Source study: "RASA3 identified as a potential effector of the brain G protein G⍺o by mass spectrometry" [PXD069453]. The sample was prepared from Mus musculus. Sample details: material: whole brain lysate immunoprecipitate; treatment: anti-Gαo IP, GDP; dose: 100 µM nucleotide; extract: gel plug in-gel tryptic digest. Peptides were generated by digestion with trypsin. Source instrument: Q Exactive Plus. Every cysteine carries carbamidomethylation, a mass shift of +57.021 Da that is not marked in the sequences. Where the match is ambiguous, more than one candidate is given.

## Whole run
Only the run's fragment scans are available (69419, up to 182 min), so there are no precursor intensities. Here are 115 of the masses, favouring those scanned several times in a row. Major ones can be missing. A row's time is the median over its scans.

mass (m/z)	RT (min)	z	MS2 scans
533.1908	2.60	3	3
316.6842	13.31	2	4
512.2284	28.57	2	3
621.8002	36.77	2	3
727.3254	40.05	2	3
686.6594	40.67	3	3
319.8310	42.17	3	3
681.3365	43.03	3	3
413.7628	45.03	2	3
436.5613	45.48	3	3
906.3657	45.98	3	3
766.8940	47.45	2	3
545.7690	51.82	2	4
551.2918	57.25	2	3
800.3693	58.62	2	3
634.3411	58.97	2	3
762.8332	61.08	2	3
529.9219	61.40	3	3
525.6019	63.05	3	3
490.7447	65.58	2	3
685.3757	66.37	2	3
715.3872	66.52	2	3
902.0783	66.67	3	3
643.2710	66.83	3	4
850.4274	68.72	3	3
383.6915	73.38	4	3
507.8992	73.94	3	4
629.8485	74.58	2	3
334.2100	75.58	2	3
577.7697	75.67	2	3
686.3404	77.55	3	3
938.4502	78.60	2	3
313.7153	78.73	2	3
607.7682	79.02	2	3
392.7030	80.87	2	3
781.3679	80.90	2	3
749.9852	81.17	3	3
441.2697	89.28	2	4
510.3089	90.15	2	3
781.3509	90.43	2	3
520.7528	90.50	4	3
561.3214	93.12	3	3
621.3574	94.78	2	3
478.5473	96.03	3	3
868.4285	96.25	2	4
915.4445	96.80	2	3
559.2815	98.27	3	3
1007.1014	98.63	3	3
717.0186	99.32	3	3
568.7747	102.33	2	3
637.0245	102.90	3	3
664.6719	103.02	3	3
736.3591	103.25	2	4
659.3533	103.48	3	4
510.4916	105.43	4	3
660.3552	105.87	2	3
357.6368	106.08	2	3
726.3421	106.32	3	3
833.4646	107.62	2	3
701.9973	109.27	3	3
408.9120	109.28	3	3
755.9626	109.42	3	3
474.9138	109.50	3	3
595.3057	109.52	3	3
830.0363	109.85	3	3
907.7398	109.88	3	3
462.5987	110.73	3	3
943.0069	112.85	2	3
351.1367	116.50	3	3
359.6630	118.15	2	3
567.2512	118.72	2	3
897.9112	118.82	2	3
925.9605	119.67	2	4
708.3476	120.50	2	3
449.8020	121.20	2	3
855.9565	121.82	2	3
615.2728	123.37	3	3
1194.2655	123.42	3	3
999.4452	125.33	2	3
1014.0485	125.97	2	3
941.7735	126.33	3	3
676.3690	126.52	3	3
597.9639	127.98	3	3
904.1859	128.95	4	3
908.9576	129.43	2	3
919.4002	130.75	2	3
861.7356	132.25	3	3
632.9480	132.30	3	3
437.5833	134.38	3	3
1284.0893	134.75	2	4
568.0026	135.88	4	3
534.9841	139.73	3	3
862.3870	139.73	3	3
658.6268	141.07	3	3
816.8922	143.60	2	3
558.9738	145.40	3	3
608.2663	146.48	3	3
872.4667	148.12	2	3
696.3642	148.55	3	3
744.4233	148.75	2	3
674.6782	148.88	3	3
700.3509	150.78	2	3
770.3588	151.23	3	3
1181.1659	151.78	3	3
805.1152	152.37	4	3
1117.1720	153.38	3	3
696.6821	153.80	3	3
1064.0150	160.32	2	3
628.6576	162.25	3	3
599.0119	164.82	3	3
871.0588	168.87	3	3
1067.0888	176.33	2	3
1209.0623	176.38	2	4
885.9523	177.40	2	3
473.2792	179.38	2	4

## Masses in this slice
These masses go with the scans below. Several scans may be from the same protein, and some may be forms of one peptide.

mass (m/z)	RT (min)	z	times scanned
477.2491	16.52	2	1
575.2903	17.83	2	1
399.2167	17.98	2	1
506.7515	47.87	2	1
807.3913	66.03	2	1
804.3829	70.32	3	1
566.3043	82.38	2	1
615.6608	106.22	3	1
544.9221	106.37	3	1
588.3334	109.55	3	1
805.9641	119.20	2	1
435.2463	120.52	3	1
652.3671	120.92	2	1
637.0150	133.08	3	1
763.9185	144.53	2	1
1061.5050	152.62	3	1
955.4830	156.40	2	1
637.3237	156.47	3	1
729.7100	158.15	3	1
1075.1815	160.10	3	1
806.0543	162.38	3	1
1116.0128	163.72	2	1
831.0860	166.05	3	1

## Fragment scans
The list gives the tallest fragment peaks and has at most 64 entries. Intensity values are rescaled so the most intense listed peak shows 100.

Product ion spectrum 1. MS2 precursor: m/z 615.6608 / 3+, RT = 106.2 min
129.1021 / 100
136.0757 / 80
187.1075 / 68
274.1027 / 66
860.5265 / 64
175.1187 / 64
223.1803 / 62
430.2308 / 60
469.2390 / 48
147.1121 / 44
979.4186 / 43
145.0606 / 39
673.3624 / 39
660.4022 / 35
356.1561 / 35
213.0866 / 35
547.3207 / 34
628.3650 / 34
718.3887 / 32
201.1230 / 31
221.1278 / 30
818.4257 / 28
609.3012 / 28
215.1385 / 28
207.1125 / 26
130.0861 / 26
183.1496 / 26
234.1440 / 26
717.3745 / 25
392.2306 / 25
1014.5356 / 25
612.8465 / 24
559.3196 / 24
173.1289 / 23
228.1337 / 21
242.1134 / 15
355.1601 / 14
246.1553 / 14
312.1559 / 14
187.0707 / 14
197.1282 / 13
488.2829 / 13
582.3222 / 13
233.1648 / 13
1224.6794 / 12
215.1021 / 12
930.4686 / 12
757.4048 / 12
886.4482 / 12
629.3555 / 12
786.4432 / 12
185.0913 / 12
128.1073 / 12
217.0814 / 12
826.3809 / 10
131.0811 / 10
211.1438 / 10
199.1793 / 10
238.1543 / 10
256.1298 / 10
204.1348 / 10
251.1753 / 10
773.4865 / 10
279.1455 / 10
Putative peptide: SGEISFPIKEEPSPISK [99%]
Marked peaks: y1-H2O at 129.1021, y1-NH3 at 130.0861, b2 at 145.0606, y1 at 147.1121, y2 at 234.1440, b3 at 274.1027, b11^2+ at 609.3012, y11^2+ at 612.8465, y6 at 628.3650, y7 at 757.4048, y14^2+ at 786.4432, y8 at 886.4482, y9 at 1014.5356, y11 at 1224.6794

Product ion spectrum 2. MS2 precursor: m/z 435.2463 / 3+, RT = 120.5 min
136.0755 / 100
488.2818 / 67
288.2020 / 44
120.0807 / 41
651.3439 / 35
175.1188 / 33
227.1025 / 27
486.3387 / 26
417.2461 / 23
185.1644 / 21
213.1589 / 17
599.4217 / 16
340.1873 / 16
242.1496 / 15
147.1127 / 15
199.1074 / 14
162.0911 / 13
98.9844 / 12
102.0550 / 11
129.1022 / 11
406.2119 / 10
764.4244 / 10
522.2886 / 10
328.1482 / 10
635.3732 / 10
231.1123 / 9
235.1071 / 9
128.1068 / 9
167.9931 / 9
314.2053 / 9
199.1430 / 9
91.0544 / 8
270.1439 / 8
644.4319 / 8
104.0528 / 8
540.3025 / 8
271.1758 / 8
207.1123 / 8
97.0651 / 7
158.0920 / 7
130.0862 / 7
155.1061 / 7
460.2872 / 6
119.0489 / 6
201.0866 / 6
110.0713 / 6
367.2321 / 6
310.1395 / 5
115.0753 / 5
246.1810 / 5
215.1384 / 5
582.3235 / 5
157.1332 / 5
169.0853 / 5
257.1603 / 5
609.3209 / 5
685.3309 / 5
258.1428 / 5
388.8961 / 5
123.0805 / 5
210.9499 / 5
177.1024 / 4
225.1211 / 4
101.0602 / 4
Putative peptide: VLTPELYAELR [99%]
Marked peaks: E immonium at 102.0550, Y immonium at 136.0755, y1-NH3 at 158.0920, y1 at 175.1188, a2 at 185.1644, int. TP at 199.1074, int. AE at 201.0866, int. YA-CO at 207.1123, b2 at 213.1589, int. LT at 215.1384, int. PE at 227.1025, int. YA at 235.1071, y2-NH3 at 271.1758, y2 at 288.2020, int. TPE-H2O at 310.1395, b3 at 314.2053, int. TPE at 328.1482, int. PEL at 340.1873, y3 at 417.2461, y4 at 488.2818, b5-H2O at 522.2886, b5 at 540.3025, b6-H2O at 635.3732, y5 at 651.3439, y6 at 764.4244

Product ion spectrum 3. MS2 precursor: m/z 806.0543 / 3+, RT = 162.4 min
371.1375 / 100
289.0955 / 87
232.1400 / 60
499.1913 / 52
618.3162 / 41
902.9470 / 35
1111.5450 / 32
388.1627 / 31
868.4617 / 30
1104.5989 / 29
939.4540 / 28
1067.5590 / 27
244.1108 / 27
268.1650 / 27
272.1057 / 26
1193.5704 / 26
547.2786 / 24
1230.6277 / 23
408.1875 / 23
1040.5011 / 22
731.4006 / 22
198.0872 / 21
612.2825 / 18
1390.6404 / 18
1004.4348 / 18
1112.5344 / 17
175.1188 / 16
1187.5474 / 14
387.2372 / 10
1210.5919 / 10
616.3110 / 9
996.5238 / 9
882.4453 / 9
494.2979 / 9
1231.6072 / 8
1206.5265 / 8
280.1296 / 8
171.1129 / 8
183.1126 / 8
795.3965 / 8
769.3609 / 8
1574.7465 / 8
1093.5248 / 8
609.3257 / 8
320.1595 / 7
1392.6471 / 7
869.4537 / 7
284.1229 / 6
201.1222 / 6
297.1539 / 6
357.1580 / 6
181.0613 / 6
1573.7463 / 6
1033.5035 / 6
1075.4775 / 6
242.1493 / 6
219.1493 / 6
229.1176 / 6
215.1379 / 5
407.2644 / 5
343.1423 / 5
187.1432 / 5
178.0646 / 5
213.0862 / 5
Putative peptide: [Gln->pyro-Glu]-QVCQLPGLFCYAQHIASIDGR [99%]
Marked peaks: int. GL at 171.1129, y1 at 175.1188, a2 at 183.1126, int. SI at 201.1222, int. ID at 229.1176, y2 at 232.1400, int. QL at 242.1493, int. LPG at 268.1650, int. CQ at 289.0955, a3 at 343.1423, b3 at 371.1375, int. VCQ at 388.1627, b4 at 499.1913, y5 at 547.2786, b5 at 612.2825, y6 at 618.3162, y7 at 731.4006, y13^2+ at 769.3609, y8 at 868.4617, y16^2+ at 902.9470, y9 at 996.5238, y10 at 1067.5590, b20-H2O^2+ at 1112.5344, y11 at 1230.6277, y12 at 1390.6404

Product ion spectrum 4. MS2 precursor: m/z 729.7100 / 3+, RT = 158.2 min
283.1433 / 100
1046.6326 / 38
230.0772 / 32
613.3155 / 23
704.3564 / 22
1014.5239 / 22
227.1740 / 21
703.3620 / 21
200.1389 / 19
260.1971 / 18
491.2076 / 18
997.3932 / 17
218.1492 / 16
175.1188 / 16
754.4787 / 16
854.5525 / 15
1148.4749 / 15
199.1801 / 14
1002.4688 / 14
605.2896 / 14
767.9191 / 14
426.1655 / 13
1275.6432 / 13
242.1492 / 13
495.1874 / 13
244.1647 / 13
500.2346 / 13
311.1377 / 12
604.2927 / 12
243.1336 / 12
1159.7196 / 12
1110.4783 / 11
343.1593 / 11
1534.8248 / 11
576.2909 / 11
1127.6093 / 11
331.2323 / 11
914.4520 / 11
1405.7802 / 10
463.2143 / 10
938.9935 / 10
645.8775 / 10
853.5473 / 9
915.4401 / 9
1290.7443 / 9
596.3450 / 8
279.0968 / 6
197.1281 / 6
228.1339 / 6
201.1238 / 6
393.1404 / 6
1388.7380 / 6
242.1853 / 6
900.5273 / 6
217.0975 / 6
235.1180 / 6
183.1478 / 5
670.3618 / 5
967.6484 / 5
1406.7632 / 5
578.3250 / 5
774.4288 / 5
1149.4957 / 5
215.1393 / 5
Putative peptide: FYDNIEDMIGYRPLSLIK [90%]
Marked peaks: y2-H2O at 242.1853, y2 at 260.1971, a2 at 283.1433, b2 at 311.1377, int. DNI at 343.1593, int. YDN at 393.1404, b3 at 426.1655, y11^2+ at 645.8775, y13^2+ at 767.9191, y16^2+ at 938.9935, y9 at 1046.6326, y10 at 1159.7196, y11 at 1290.7443, y12 at 1405.7802, y13 at 1534.8248

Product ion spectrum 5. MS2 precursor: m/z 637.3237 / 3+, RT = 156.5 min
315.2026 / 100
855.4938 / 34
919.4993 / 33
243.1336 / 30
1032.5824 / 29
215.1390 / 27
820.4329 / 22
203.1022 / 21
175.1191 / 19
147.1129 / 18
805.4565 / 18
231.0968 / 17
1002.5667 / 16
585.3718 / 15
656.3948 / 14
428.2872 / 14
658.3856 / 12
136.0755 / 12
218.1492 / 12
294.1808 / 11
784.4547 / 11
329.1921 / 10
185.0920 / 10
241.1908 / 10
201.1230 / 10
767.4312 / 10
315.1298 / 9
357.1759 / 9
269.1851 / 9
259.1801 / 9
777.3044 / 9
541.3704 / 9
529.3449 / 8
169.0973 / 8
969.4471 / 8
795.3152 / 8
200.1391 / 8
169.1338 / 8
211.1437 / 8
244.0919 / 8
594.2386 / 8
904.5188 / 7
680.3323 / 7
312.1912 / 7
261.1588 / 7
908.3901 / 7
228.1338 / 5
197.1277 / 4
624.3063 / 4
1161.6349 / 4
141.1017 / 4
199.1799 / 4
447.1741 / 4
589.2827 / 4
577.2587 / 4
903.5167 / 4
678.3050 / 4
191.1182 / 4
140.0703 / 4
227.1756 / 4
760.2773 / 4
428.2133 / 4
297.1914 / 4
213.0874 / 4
Putative peptide: TETDFSNLFAQDLLPAK [99%]
Marked peaks: int. PA-CO at 141.1017, y1 at 147.1129, int. PA at 169.0973, int. LL-CO at 199.1799, y2-H2O at 200.1391, y2-NH3 at 201.1230, a2 at 203.1022, int. LP at 211.1437, b2-H2O at 213.0874, y2 at 218.1492, int. LL at 227.1756, int. NL at 228.1338, b2 at 231.0968, int. QD at 244.0919, int. LF at 261.1588, y3-H2O at 297.1914, int. AQD at 315.1298, y3 at 315.2026, int. QDL at 357.1759, int. AQDL at 428.2133, y4 at 428.2872, b4 at 447.1741, y5 at 541.3704, b5 at 594.2386, y6 at 656.3948, y7-NH3 at 767.4312, b7-H2O at 777.3044, y7 at 784.4547, b7 at 795.3152, y8 at 855.4938, b8 at 908.3901, y9 at 1002.5667

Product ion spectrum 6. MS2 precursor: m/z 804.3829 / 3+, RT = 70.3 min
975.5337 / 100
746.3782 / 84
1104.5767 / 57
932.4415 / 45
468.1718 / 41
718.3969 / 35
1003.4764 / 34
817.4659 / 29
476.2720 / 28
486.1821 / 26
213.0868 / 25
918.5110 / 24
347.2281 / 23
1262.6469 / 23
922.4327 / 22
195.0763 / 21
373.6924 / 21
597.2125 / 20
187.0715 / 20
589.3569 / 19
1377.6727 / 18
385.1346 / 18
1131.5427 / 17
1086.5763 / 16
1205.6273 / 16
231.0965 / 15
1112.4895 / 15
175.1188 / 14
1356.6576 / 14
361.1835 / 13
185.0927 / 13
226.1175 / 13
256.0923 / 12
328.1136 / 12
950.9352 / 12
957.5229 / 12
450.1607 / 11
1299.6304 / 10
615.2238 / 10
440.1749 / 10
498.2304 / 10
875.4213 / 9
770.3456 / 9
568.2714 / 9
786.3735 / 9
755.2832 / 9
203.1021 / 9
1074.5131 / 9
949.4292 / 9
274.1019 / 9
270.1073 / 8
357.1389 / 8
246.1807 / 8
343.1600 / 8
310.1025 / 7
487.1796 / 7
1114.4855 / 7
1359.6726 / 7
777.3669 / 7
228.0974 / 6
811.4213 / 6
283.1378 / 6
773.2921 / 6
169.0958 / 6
Putative peptide: M[Oxidation]SRSGSRNGDQWGVNPGGFVER picked at isotope +2 [35%]
Marked peaks: y1 at 175.1188, b4-NH3^2+ at 231.0965, y8 at 875.4213, b9 at 949.4292, y21^2+ at 1131.5427

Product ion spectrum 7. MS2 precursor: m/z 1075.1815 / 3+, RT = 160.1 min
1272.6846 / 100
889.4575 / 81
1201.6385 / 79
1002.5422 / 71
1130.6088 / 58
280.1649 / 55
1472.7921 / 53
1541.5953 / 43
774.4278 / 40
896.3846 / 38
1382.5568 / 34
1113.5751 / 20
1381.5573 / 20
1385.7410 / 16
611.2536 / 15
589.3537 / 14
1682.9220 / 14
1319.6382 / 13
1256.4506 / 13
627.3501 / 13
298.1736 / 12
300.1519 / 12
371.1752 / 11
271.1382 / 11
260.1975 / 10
Putative peptide: GLDPNFHDPDSGECPLSLAAQLDNATDLLK [90%]
Marked peaks: y2 at 260.1975, int. AAQ at 271.1382, int. PLS-H2O at 280.1649, int. PLS at 298.1736, int. CPL at 371.1752, y5 at 589.3537, int. PNFHD at 611.2536, y7 at 774.4278, y8 at 889.4575, b8 at 896.3846, y9 at 1002.5422, y10-NH3 at 1113.5751, y10 at 1130.6088, y11 at 1201.6385, y12 at 1272.6846, b13 at 1381.5573, y13 at 1385.7410, y14 at 1472.7921, b14 at 1541.5953, y16 at 1682.9220

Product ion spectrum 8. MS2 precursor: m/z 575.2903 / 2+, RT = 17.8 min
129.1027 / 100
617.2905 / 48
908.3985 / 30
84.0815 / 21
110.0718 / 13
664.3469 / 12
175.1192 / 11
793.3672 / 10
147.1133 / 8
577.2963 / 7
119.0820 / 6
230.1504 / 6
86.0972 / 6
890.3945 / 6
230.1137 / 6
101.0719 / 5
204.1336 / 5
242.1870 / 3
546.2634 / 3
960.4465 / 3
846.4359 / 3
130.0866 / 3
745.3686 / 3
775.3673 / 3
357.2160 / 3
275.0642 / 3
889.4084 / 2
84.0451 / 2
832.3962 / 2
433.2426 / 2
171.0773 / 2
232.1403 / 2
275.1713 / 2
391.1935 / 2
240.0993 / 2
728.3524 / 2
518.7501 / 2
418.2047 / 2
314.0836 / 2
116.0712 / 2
Putative peptide: LKDSEGSGTAGK [99%]
Marked peaks: E-H2O immonium at 84.0451, K-NH3 immonium at 84.0815, L/I immonium at 86.0972, y1-H2O at 129.1027, y1-NH3 at 130.0866, y1 at 147.1133, y2 at 204.1336, int. GTA at 230.1137, b2 at 242.1870, y3 at 275.1713, b3 at 357.2160, y5 at 433.2426, y11^2+ at 518.7501, y7 at 577.2963, y9-H2O at 775.3673, y9 at 793.3672, y10-H2O at 890.3945, y10 at 908.3985

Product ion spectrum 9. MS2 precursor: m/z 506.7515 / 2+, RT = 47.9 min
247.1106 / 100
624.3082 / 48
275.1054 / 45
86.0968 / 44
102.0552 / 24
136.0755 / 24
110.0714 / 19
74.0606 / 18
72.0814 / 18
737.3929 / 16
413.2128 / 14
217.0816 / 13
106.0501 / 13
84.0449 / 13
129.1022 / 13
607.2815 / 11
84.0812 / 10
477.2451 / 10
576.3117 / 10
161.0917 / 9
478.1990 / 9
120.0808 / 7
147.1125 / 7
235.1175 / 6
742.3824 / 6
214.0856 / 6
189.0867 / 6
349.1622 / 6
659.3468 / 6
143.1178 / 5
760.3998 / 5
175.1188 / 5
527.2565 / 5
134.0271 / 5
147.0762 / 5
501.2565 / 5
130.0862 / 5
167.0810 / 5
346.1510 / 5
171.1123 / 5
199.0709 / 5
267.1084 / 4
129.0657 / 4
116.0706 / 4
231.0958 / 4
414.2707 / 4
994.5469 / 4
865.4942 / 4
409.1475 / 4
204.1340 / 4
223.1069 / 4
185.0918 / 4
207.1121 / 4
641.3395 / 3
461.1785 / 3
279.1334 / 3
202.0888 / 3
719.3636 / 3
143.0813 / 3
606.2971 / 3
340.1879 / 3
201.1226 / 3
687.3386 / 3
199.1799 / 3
Putative peptide: HPELVTTES [99%]
Marked peaks: V immonium at 72.0814, T immonium at 74.0606, E-H2O immonium at 84.0449, L/I immonium at 86.0968, E immonium at 102.0552, y1 at 106.0501, H immonium at 110.0714, y2-H2O at 217.0816, b2 at 235.1175, int. PEL at 340.1879, b3-H2O at 346.1510, b4 at 477.2451, b5 at 576.3117, b6-H2O at 659.3468, b7-H2O at 760.3998

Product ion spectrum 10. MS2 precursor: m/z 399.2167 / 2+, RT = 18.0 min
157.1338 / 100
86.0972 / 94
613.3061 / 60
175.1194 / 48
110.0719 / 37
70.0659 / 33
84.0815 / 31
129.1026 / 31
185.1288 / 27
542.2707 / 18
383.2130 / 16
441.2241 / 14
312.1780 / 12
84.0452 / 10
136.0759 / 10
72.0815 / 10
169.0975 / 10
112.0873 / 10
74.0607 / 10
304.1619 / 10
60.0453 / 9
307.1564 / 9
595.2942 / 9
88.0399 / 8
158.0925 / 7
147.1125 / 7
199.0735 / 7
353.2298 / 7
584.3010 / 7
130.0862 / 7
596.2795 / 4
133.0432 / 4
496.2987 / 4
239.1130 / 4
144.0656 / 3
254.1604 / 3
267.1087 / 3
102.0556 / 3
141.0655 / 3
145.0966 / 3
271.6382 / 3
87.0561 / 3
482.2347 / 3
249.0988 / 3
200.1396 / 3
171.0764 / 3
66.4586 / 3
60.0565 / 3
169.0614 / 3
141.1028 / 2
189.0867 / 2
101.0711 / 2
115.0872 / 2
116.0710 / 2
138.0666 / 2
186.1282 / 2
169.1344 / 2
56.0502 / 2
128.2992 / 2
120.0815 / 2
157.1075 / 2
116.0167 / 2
Putative peptide: AIATHER [98%]
Marked peaks: T immonium at 74.0607, E-H2O immonium at 84.0452, L/I immonium at 86.0972, E immonium at 102.0556, H immonium at 110.0719, R-NH3 immonium at 112.0873, y1-H2O at 157.1075, a2 at 157.1338, y1-NH3 at 158.0925, y1 at 175.1194, b2 at 185.1288, int. TH at 239.1130, int. HE-H2O at 249.0988, int. HE at 267.1087, y4^2+ at 271.6382, y2 at 304.1619, y5^2+ at 307.1564, y3 at 441.2241, y4 at 542.2707, y5-H2O at 595.2942, y5-NH3 at 596.2795, y5 at 613.3061

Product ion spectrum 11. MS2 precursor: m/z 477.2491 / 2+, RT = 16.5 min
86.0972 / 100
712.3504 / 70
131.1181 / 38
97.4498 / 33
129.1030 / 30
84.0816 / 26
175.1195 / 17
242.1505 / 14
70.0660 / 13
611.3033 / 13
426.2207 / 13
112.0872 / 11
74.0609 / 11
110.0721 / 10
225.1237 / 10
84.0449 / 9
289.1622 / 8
Putative peptide: LQTNAHNR [99%]
Marked peaks: T immonium at 74.0609, Q-NH3 immonium at 84.0449, L/I immonium at 86.0972, H immonium at 110.0721, R-NH3 immonium at 112.0872, y1 at 175.1195, b2-NH3 at 225.1237, b2 at 242.1505, y2 at 289.1622, y3 at 426.2207, y5 at 611.3033, y6 at 712.3504

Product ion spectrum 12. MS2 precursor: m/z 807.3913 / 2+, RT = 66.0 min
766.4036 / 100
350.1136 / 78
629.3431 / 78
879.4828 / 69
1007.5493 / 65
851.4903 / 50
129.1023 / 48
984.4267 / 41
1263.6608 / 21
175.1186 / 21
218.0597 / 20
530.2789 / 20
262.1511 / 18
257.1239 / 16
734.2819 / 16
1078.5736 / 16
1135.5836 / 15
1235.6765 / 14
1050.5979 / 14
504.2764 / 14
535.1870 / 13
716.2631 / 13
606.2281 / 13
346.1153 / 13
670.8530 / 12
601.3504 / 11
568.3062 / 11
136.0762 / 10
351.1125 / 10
Putative peptide: unassigned

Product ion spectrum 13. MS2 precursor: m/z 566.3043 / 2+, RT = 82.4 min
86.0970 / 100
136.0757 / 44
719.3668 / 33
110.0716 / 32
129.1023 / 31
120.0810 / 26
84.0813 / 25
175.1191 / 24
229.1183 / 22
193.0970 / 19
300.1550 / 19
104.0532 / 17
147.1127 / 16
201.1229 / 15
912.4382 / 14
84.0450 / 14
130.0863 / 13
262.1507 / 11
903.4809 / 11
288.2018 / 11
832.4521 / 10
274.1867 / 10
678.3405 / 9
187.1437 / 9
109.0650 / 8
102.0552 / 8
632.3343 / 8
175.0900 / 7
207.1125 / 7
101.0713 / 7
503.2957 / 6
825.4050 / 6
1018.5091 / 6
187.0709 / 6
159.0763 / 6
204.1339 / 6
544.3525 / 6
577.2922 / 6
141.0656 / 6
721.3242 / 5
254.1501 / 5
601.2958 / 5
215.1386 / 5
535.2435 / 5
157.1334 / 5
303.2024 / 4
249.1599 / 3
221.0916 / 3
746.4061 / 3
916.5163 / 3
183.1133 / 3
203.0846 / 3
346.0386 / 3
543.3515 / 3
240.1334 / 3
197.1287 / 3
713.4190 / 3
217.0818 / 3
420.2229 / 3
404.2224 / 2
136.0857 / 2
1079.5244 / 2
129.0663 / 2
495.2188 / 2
Putative peptide: IDALSEVTQR [99%]
Marked peaks: E-H2O immonium at 84.0450, L/I immonium at 86.0970, Q immonium at 101.0713, E immonium at 102.0552, y1 at 175.1191, a2 at 201.1229, b2 at 229.1183, b3 at 300.1550, y3 at 404.2224, y4 at 503.2957, y5 at 632.3343, y6 at 719.3668, y7 at 832.4521, y8 at 903.4809, y9 at 1018.5091

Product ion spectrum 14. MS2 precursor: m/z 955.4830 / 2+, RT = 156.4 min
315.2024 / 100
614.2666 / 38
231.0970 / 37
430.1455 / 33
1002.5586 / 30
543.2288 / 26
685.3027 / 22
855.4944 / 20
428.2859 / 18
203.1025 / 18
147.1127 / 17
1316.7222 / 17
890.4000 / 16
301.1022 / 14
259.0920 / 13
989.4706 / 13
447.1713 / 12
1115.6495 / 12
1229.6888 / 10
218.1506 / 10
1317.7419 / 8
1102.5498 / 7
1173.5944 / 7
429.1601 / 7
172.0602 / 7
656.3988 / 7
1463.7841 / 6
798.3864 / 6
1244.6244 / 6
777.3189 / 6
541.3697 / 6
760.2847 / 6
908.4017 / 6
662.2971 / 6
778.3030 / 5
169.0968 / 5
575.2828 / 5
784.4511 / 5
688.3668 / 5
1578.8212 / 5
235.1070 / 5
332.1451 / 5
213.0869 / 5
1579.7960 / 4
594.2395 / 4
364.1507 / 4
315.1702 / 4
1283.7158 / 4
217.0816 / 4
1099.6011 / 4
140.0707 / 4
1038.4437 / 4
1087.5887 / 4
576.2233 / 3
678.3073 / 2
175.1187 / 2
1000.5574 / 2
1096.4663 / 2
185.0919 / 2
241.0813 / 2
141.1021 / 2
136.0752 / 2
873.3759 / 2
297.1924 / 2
Same neutral mass as scan 5, at another charge and at about the same time. The peaks in common include that scan's y2, y3, y4, y5, y6, y7, y8 and y9.
Putative peptide: TETDFSNLFAQDLLPAK [99%]
Marked peaks: int. PA-CO at 141.1021, y1 at 147.1127, int. PA at 169.0968, a2 at 203.1025, b2-H2O at 213.0869, int. TD at 217.0816, y2 at 218.1506, b2 at 231.0970, int. FS at 235.1070, y3-H2O at 297.1924, y3 at 315.2024, b3 at 332.1451, int. TDF at 364.1507, y4 at 428.2859, b4-H2O at 429.1601, b4 at 447.1713, y5 at 541.3697, b5-H2O at 576.2233, b5 at 594.2395, y6 at 656.3988, y7 at 784.4511, y8 at 855.4944, b8 at 908.4017, y9 at 1002.5586, b9-NH3 at 1038.4437, y10 at 1115.6495, y11 at 1229.6888, y12 at 1316.7222, y13 at 1463.7841, y14 at 1578.8212

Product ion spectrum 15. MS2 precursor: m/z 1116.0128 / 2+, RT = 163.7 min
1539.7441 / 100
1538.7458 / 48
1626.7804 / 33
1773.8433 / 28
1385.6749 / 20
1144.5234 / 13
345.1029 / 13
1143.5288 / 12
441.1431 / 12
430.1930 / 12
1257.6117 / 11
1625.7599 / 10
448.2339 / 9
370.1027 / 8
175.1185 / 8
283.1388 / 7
Putative peptide: DGDGIFSPGGAISN[Deamidated]MYSIMAAR [75%]
Marked peaks: y1 at 175.1185, b4 at 345.1029, y4 at 448.2339, y10 at 1144.5234, y11 at 1257.6117, y13 at 1385.6749, y15 at 1539.7441, y16 at 1626.7804, y17 at 1773.8433

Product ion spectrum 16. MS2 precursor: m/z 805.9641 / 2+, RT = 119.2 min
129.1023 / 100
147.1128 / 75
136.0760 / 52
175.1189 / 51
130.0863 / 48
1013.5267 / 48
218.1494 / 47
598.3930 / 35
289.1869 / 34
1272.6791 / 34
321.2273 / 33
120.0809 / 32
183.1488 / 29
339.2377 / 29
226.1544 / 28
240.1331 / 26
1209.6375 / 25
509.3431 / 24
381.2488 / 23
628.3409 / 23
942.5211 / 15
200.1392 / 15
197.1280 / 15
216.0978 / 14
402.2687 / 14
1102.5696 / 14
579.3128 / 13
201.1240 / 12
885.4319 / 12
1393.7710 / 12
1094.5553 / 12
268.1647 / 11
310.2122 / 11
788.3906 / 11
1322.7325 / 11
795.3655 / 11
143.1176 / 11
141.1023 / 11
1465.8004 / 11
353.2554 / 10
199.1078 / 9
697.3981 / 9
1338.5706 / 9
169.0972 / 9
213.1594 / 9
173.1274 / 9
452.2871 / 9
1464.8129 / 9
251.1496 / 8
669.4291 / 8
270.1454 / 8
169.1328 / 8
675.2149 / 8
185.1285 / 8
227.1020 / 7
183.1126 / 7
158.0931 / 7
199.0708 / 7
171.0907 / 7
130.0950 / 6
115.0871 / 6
Putative peptide: KPIGLCCIAPVLAAK [90%]
Marked peaks: y1-H2O at 129.1023, y1-NH3 at 130.0863, int. AP-CO at 141.1023, y1 at 147.1128, int. AP at 169.0972, int. PV-CO at 169.1328, int. IA at 185.1285, int. PV at 197.1280, y2-H2O at 200.1392, y2-NH3 at 201.1240, int. VL at 213.1594, y2 at 218.1494, b2 at 226.1544, int. PIG at 268.1647, y3 at 289.1869, int. PVL at 310.2122, b3-H2O at 321.2273, b3 at 339.2377, int. PIGL at 381.2488, y4 at 402.2687, int. PVLAA at 452.2871, b5 at 509.3431, y6 at 598.3930, y7 at 669.4291, b9 at 1013.5267, y10 at 1102.5696, b11 at 1209.6375, y12 at 1272.6791, b12 at 1322.7325, b13 at 1393.7710, b14 at 1464.8129, y14-NH3 at 1465.8004

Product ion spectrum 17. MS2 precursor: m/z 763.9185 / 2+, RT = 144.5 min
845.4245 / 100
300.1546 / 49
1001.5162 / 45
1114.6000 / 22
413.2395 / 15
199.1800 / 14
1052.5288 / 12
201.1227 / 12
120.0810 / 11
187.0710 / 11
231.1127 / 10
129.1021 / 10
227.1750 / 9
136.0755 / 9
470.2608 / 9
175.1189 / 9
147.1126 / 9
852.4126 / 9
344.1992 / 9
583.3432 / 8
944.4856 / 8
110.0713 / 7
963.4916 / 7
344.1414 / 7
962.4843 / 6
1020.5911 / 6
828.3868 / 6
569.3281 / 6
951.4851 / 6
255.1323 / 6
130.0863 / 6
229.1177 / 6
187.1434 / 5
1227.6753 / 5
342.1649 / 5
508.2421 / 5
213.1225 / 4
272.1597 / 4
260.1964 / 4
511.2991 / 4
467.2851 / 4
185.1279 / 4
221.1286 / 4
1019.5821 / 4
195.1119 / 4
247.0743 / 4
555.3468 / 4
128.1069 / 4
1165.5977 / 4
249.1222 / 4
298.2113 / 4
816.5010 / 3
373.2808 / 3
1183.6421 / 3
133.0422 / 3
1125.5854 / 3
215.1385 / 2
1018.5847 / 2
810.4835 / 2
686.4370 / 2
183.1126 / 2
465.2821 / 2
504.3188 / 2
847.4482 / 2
Putative peptide: DALLLGVPAGSNPFR [99%]
Marked peaks: F immonium at 120.0810, y1 at 175.1189, int. AL at 185.1279, b2 at 187.0710, int. LL-CO at 199.1800, int. LL at 227.1750, a3 at 272.1597, int. ALL at 298.2113, b3 at 300.1546, b4 at 413.2395, a6 at 555.3468, b6 at 583.3432, y8 at 845.4245, y9 at 944.4856, y10 at 1001.5162, y11 at 1114.6000, y12 at 1227.6753

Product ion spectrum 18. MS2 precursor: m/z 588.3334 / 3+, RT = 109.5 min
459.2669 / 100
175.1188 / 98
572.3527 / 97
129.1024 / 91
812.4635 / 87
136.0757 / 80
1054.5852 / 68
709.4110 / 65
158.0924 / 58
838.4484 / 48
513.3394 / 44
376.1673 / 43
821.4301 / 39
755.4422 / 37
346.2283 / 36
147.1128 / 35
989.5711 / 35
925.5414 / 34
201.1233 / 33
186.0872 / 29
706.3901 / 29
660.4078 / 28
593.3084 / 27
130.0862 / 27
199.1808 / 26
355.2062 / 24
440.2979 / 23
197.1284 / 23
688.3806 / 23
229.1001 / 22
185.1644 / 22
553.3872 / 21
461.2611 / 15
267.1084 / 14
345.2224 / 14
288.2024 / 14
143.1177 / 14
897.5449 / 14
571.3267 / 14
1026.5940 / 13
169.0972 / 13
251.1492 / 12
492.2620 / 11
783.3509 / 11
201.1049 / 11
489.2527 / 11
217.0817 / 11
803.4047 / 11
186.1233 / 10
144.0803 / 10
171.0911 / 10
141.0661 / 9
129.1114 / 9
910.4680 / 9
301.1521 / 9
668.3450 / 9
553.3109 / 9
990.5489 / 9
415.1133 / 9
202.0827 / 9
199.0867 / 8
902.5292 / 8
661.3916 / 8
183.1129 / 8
Putative peptide: RVLAISDGIEHIGNLR [99%]
Marked peaks: a1 at 129.1114, y1-NH3 at 158.0924, y1 at 175.1188, int. IS-H2O at 183.1129, int. IS at 201.1233, int. HI at 251.1492, int. EH at 267.1084, y2 at 288.2024, y6^2+ at 355.2062, b4 at 440.2979, y4 at 459.2669, b5 at 553.3872, y5 at 572.3527, y6 at 709.4110, b7 at 755.4422, b8 at 812.4635, y7-NH3 at 821.4301, y7 at 838.4484, a9 at 897.5449, b9 at 925.5414, y9-H2O at 990.5489, a10 at 1026.5940, b10 at 1054.5852

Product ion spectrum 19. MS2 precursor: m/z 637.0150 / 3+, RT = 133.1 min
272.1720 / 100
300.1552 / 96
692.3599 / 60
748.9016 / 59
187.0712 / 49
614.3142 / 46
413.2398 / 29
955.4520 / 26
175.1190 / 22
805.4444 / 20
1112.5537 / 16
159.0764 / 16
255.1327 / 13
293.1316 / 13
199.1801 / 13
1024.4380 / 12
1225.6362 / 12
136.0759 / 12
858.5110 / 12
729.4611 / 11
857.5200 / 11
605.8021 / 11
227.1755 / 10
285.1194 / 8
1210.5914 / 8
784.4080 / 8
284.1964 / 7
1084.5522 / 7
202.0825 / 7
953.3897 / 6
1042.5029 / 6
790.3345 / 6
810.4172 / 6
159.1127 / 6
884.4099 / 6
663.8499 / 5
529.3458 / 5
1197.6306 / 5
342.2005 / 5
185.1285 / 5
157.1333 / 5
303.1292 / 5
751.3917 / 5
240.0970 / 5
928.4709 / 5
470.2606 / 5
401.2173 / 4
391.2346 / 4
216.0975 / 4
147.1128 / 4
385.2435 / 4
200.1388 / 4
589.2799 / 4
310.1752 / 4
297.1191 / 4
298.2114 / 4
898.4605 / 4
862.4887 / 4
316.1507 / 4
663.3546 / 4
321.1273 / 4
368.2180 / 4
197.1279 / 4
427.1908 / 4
Relative to scan 17, this peptide measures about 382.20 Da heavier. Shared peaks include scan 17's b2, b3, b4 and y1.
Putative peptide: DALLLGVPAGSNPFREPR [99%]
Marked peaks: int. AL-CO at 157.1333, a2 at 159.0764, y1 at 175.1190, int. AL at 185.1285, b2 at 187.0712, int. VP at 197.1279, int. LL-CO at 199.1801, int. SN at 202.0825, int. AGS at 216.0975, int. LL at 227.1755, y2 at 272.1720, int. LLG at 284.1964, int. ALL at 298.2114, b3 at 300.1552, a4 at 385.2435, y3 at 401.2173, b4 at 413.2398, int. PAGSN at 427.1908, y11-NH3^2+ at 605.8021, y11^2+ at 614.3142, y12^2+ at 663.8499, y13^2+ at 692.3599, y14^2+ at 748.9016, y6-NH3 at 784.4080, y15^2+ at 805.4444, y7-NH3 at 898.4605, y9-NH3 at 1042.5029, y10-H2O at 1112.5537, y11-NH3 at 1210.5914

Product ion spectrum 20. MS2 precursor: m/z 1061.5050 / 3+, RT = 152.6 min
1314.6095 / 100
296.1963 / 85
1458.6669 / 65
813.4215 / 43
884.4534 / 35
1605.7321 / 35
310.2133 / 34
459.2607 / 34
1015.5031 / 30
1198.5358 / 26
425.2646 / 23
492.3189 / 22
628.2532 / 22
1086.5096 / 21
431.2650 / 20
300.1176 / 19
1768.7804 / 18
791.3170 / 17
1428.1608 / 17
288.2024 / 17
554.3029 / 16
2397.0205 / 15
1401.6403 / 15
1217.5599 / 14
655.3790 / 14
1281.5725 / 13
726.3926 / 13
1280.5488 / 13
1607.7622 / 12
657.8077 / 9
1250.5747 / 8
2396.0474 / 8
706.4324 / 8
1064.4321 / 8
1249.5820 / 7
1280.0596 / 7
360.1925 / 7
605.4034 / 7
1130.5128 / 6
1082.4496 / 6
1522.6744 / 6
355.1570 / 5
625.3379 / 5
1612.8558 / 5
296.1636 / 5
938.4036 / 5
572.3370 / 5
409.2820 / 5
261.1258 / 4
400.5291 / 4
Putative peptide: LTIPVVYPDGTEQYFGSPSDMASTAEHIR picked at isotope +1 [50%]; or LTIPVVYPDGTEQ[Deamidated]YFGSPSDMASTAEHIR [25%]
Either deamidation, or the instrument picked a heavier isotope.
Marked peaks (first sequence): int. YP at 261.1258, y2 at 288.2024, int. PVV at 296.1963, int. PSD at 300.1176, b3-H2O at 310.2133, int. VYP at 360.1925, int. IPVV at 409.2820, y3 at 425.2646, int. PVVY at 459.2607, y4 at 554.3029, b6-H2O at 605.4034, y5 at 625.3379, int. PDGTEQ at 628.2532, y12^2+ at 657.8077, y6 at 726.3926, y7 at 813.4215, y8 at 884.4534, y9 at 1015.5031, y10 at 1130.5128, y22^2+ at 1198.5358, y11 at 1217.5599, y23^2+ at 1280.0596, y12 at 1314.6095, y13 at 1401.6403, y14 at 1458.6669, y15 at 1605.7321, y16 at 1768.7804, y22 at 2396.0474

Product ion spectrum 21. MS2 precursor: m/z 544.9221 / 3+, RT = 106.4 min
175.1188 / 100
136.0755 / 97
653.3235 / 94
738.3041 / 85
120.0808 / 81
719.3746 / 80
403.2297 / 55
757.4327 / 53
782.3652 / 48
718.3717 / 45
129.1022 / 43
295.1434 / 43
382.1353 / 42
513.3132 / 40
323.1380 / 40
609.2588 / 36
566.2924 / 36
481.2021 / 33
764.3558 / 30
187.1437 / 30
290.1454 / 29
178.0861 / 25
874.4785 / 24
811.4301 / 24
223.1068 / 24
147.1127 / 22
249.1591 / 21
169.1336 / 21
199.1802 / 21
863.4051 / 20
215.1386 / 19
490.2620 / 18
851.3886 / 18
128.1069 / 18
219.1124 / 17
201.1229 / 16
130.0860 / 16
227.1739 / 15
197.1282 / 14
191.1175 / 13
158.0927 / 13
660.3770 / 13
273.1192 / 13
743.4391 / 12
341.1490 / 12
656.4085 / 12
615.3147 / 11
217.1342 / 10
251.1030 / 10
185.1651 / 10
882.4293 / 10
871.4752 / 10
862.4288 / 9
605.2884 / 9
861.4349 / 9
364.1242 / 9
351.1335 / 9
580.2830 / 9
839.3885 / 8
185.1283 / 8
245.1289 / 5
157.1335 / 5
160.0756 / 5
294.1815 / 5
Putative peptide: DEHVQELESYIDR [99%]
Marked peaks: Y immonium at 136.0755, y1-NH3 at 158.0927, y1 at 175.1188, int. SY-CO at 223.1068, int. SY at 251.1030, y2-NH3 at 273.1192, y2 at 290.1454, b3-H2O at 364.1242, b3 at 382.1353, y3 at 403.2297, b4 at 481.2021, y4 at 566.2924, b5 at 609.2588, y5 at 653.3235, b6 at 738.3041, y6-H2O at 764.3558, y6 at 782.3652, b7 at 851.3886

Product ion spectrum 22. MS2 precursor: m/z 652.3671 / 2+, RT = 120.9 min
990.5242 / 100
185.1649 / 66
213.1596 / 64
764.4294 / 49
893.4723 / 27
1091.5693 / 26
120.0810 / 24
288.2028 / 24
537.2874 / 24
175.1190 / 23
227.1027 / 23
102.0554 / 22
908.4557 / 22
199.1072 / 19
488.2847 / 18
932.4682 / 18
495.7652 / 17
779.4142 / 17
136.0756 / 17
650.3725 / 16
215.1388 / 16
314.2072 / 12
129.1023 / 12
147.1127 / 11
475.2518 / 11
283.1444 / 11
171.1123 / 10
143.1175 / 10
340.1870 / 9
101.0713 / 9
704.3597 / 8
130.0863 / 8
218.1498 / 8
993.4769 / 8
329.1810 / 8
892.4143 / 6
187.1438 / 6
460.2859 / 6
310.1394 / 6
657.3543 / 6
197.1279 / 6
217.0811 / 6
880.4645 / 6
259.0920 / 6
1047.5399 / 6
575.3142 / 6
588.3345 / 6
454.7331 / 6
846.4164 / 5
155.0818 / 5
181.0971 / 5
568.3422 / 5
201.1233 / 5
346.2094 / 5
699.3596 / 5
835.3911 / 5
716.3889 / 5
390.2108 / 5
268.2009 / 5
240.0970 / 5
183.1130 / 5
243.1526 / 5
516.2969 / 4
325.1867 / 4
The same neutral mass as scan 2, in a different charge state and at about the same time. Recurring here: scan 2's b2, b3, y1, y2, y4 and y6.
Putative peptide: VLTPELYAELR [99%]
Marked peaks: E immonium at 102.0554, Y immonium at 136.0756, int. TP-CO at 171.1123, y1 at 175.1190, int. TP-H2O at 181.0971, a2 at 185.1649, int. LT-CO at 187.1438, int. LT-H2O at 197.1279, int. TP at 199.1072, b2 at 213.1596, int. LT at 215.1388, int. PE at 227.1027, y2 at 288.2028, b3 at 314.2072, int. PEL at 340.1870, y4 at 488.2847, y8^2+ at 495.7652, y9-H2O^2+ at 537.2874, y6 at 764.4294, y7 at 893.4723, y8 at 990.5242, y9 at 1091.5693

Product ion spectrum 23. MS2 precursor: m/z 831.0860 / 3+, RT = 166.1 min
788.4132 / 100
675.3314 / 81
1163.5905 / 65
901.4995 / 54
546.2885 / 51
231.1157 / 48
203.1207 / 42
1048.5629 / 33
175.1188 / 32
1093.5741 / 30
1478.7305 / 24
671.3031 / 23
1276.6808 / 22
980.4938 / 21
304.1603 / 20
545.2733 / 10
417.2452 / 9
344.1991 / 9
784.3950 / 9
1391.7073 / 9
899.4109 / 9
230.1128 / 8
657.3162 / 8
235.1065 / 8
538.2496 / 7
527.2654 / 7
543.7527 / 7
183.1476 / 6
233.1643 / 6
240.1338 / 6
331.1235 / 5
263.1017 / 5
Putative peptide: MVISNPAATQSDIDFLIEEIER [99%]
Marked peaks: y1 at 175.1188, a2 at 203.1207, int. TQ at 230.1128, b2 at 231.1157, int. DF-CO at 235.1065, int. PAA at 240.1338, int. DF at 263.1017, y2 at 304.1603, int. QSD at 331.1235, b3 at 344.1991, y3 at 417.2452, b5-H2O at 527.2654, b5 at 545.2733, y4 at 546.2885, y5-H2O at 657.3162, y5 at 675.3314, b8 at 784.3950, y6 at 788.4132, y7 at 901.4995, y8 at 1048.5629, y9 at 1163.5905, y10 at 1276.6808, y11 at 1391.7073, y12 at 1478.7305

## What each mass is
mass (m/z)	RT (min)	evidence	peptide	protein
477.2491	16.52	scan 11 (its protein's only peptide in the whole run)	LQTNAHNR	Lrrc8c (rests on one peptide)
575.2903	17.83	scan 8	LKDSEGSGTAGK	Itsn1
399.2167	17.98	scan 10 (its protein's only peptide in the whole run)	AIATHER	Wdr6 (rests on one peptide)
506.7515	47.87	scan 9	HPELVTTES	Sestd1
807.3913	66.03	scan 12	unlabelled	-
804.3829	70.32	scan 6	M[Oxidation]SRSGSRNGDQWGVNPGGFVER picked at isotope +2 (only a guess)	Anks1b, if the peptide is right
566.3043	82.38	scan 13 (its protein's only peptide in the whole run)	IDALSEVTQR	Kbtbd2 (rests on one peptide)
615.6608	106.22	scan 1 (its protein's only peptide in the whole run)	SGEISFPIKEEPSPISK	Mrtfb (rests on one peptide)
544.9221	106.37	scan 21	DEHVQELESYIDR	Rab11fip5
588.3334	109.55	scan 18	RVLAISDGIEHIGNLR	Slc6a11
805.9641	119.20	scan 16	KPIGLCCIAPVLAAK	Gatd3
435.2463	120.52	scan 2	VLTPELYAELR	Ckb
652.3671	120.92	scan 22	VLTPELYAELR	Ckb
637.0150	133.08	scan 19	DALLLGVPAGSNPFREPR	Gng10
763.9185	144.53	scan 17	DALLLGVPAGSNPFR	Gng10
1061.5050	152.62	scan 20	LTIPVVYPDGTEQYFGSPSDMASTAEHIR picked at isotope +1 (only a guess)	Sestd1, if the peptide is right
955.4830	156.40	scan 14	TETDFSNLFAQDLLPAK	Gad1
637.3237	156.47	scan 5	TETDFSNLFAQDLLPAK	Gad1
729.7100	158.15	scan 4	FYDNIEDMIGYRPLSLIK	Slc6a11
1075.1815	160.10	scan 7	GLDPNFHDPDSGECPLSLAAQLDNATDLLK	Shank3
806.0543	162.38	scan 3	[Gln->pyro-Glu]-QVCQLPGLFCYAQHIASIDGR	Mtch2
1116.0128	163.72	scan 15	DGDGIFSPGGAISN[Deamidated]MYSIMAAR (uncertain)	Gad1, if the peptide is right
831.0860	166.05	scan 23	MVISNPAATQSDIDFLIEEIER	Gad1

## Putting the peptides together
- Scans 4 and 18: 2 peptides of Sodium- and chloride-dependent GABA transporter 3 (Slc6a11, P31650). These scans cover residues 205-220 and 491-508 of its 627 residues.
- Scans 5, 14 and 23: 2 peptides of Glutamate decarboxylase 1 (Gad1, P48318). These scans cover residues 90-106 and 567-588 of its 593 residues. Scan 15 may belong here too.
- Scans 17 and 19: 2 peptides of Guanine nucleotide-binding protein G(I)/G(S)/G(O) subunit gamma-10 (Gng10, Q9CXP8). These scans cover residues 46-63 of its 68 residues.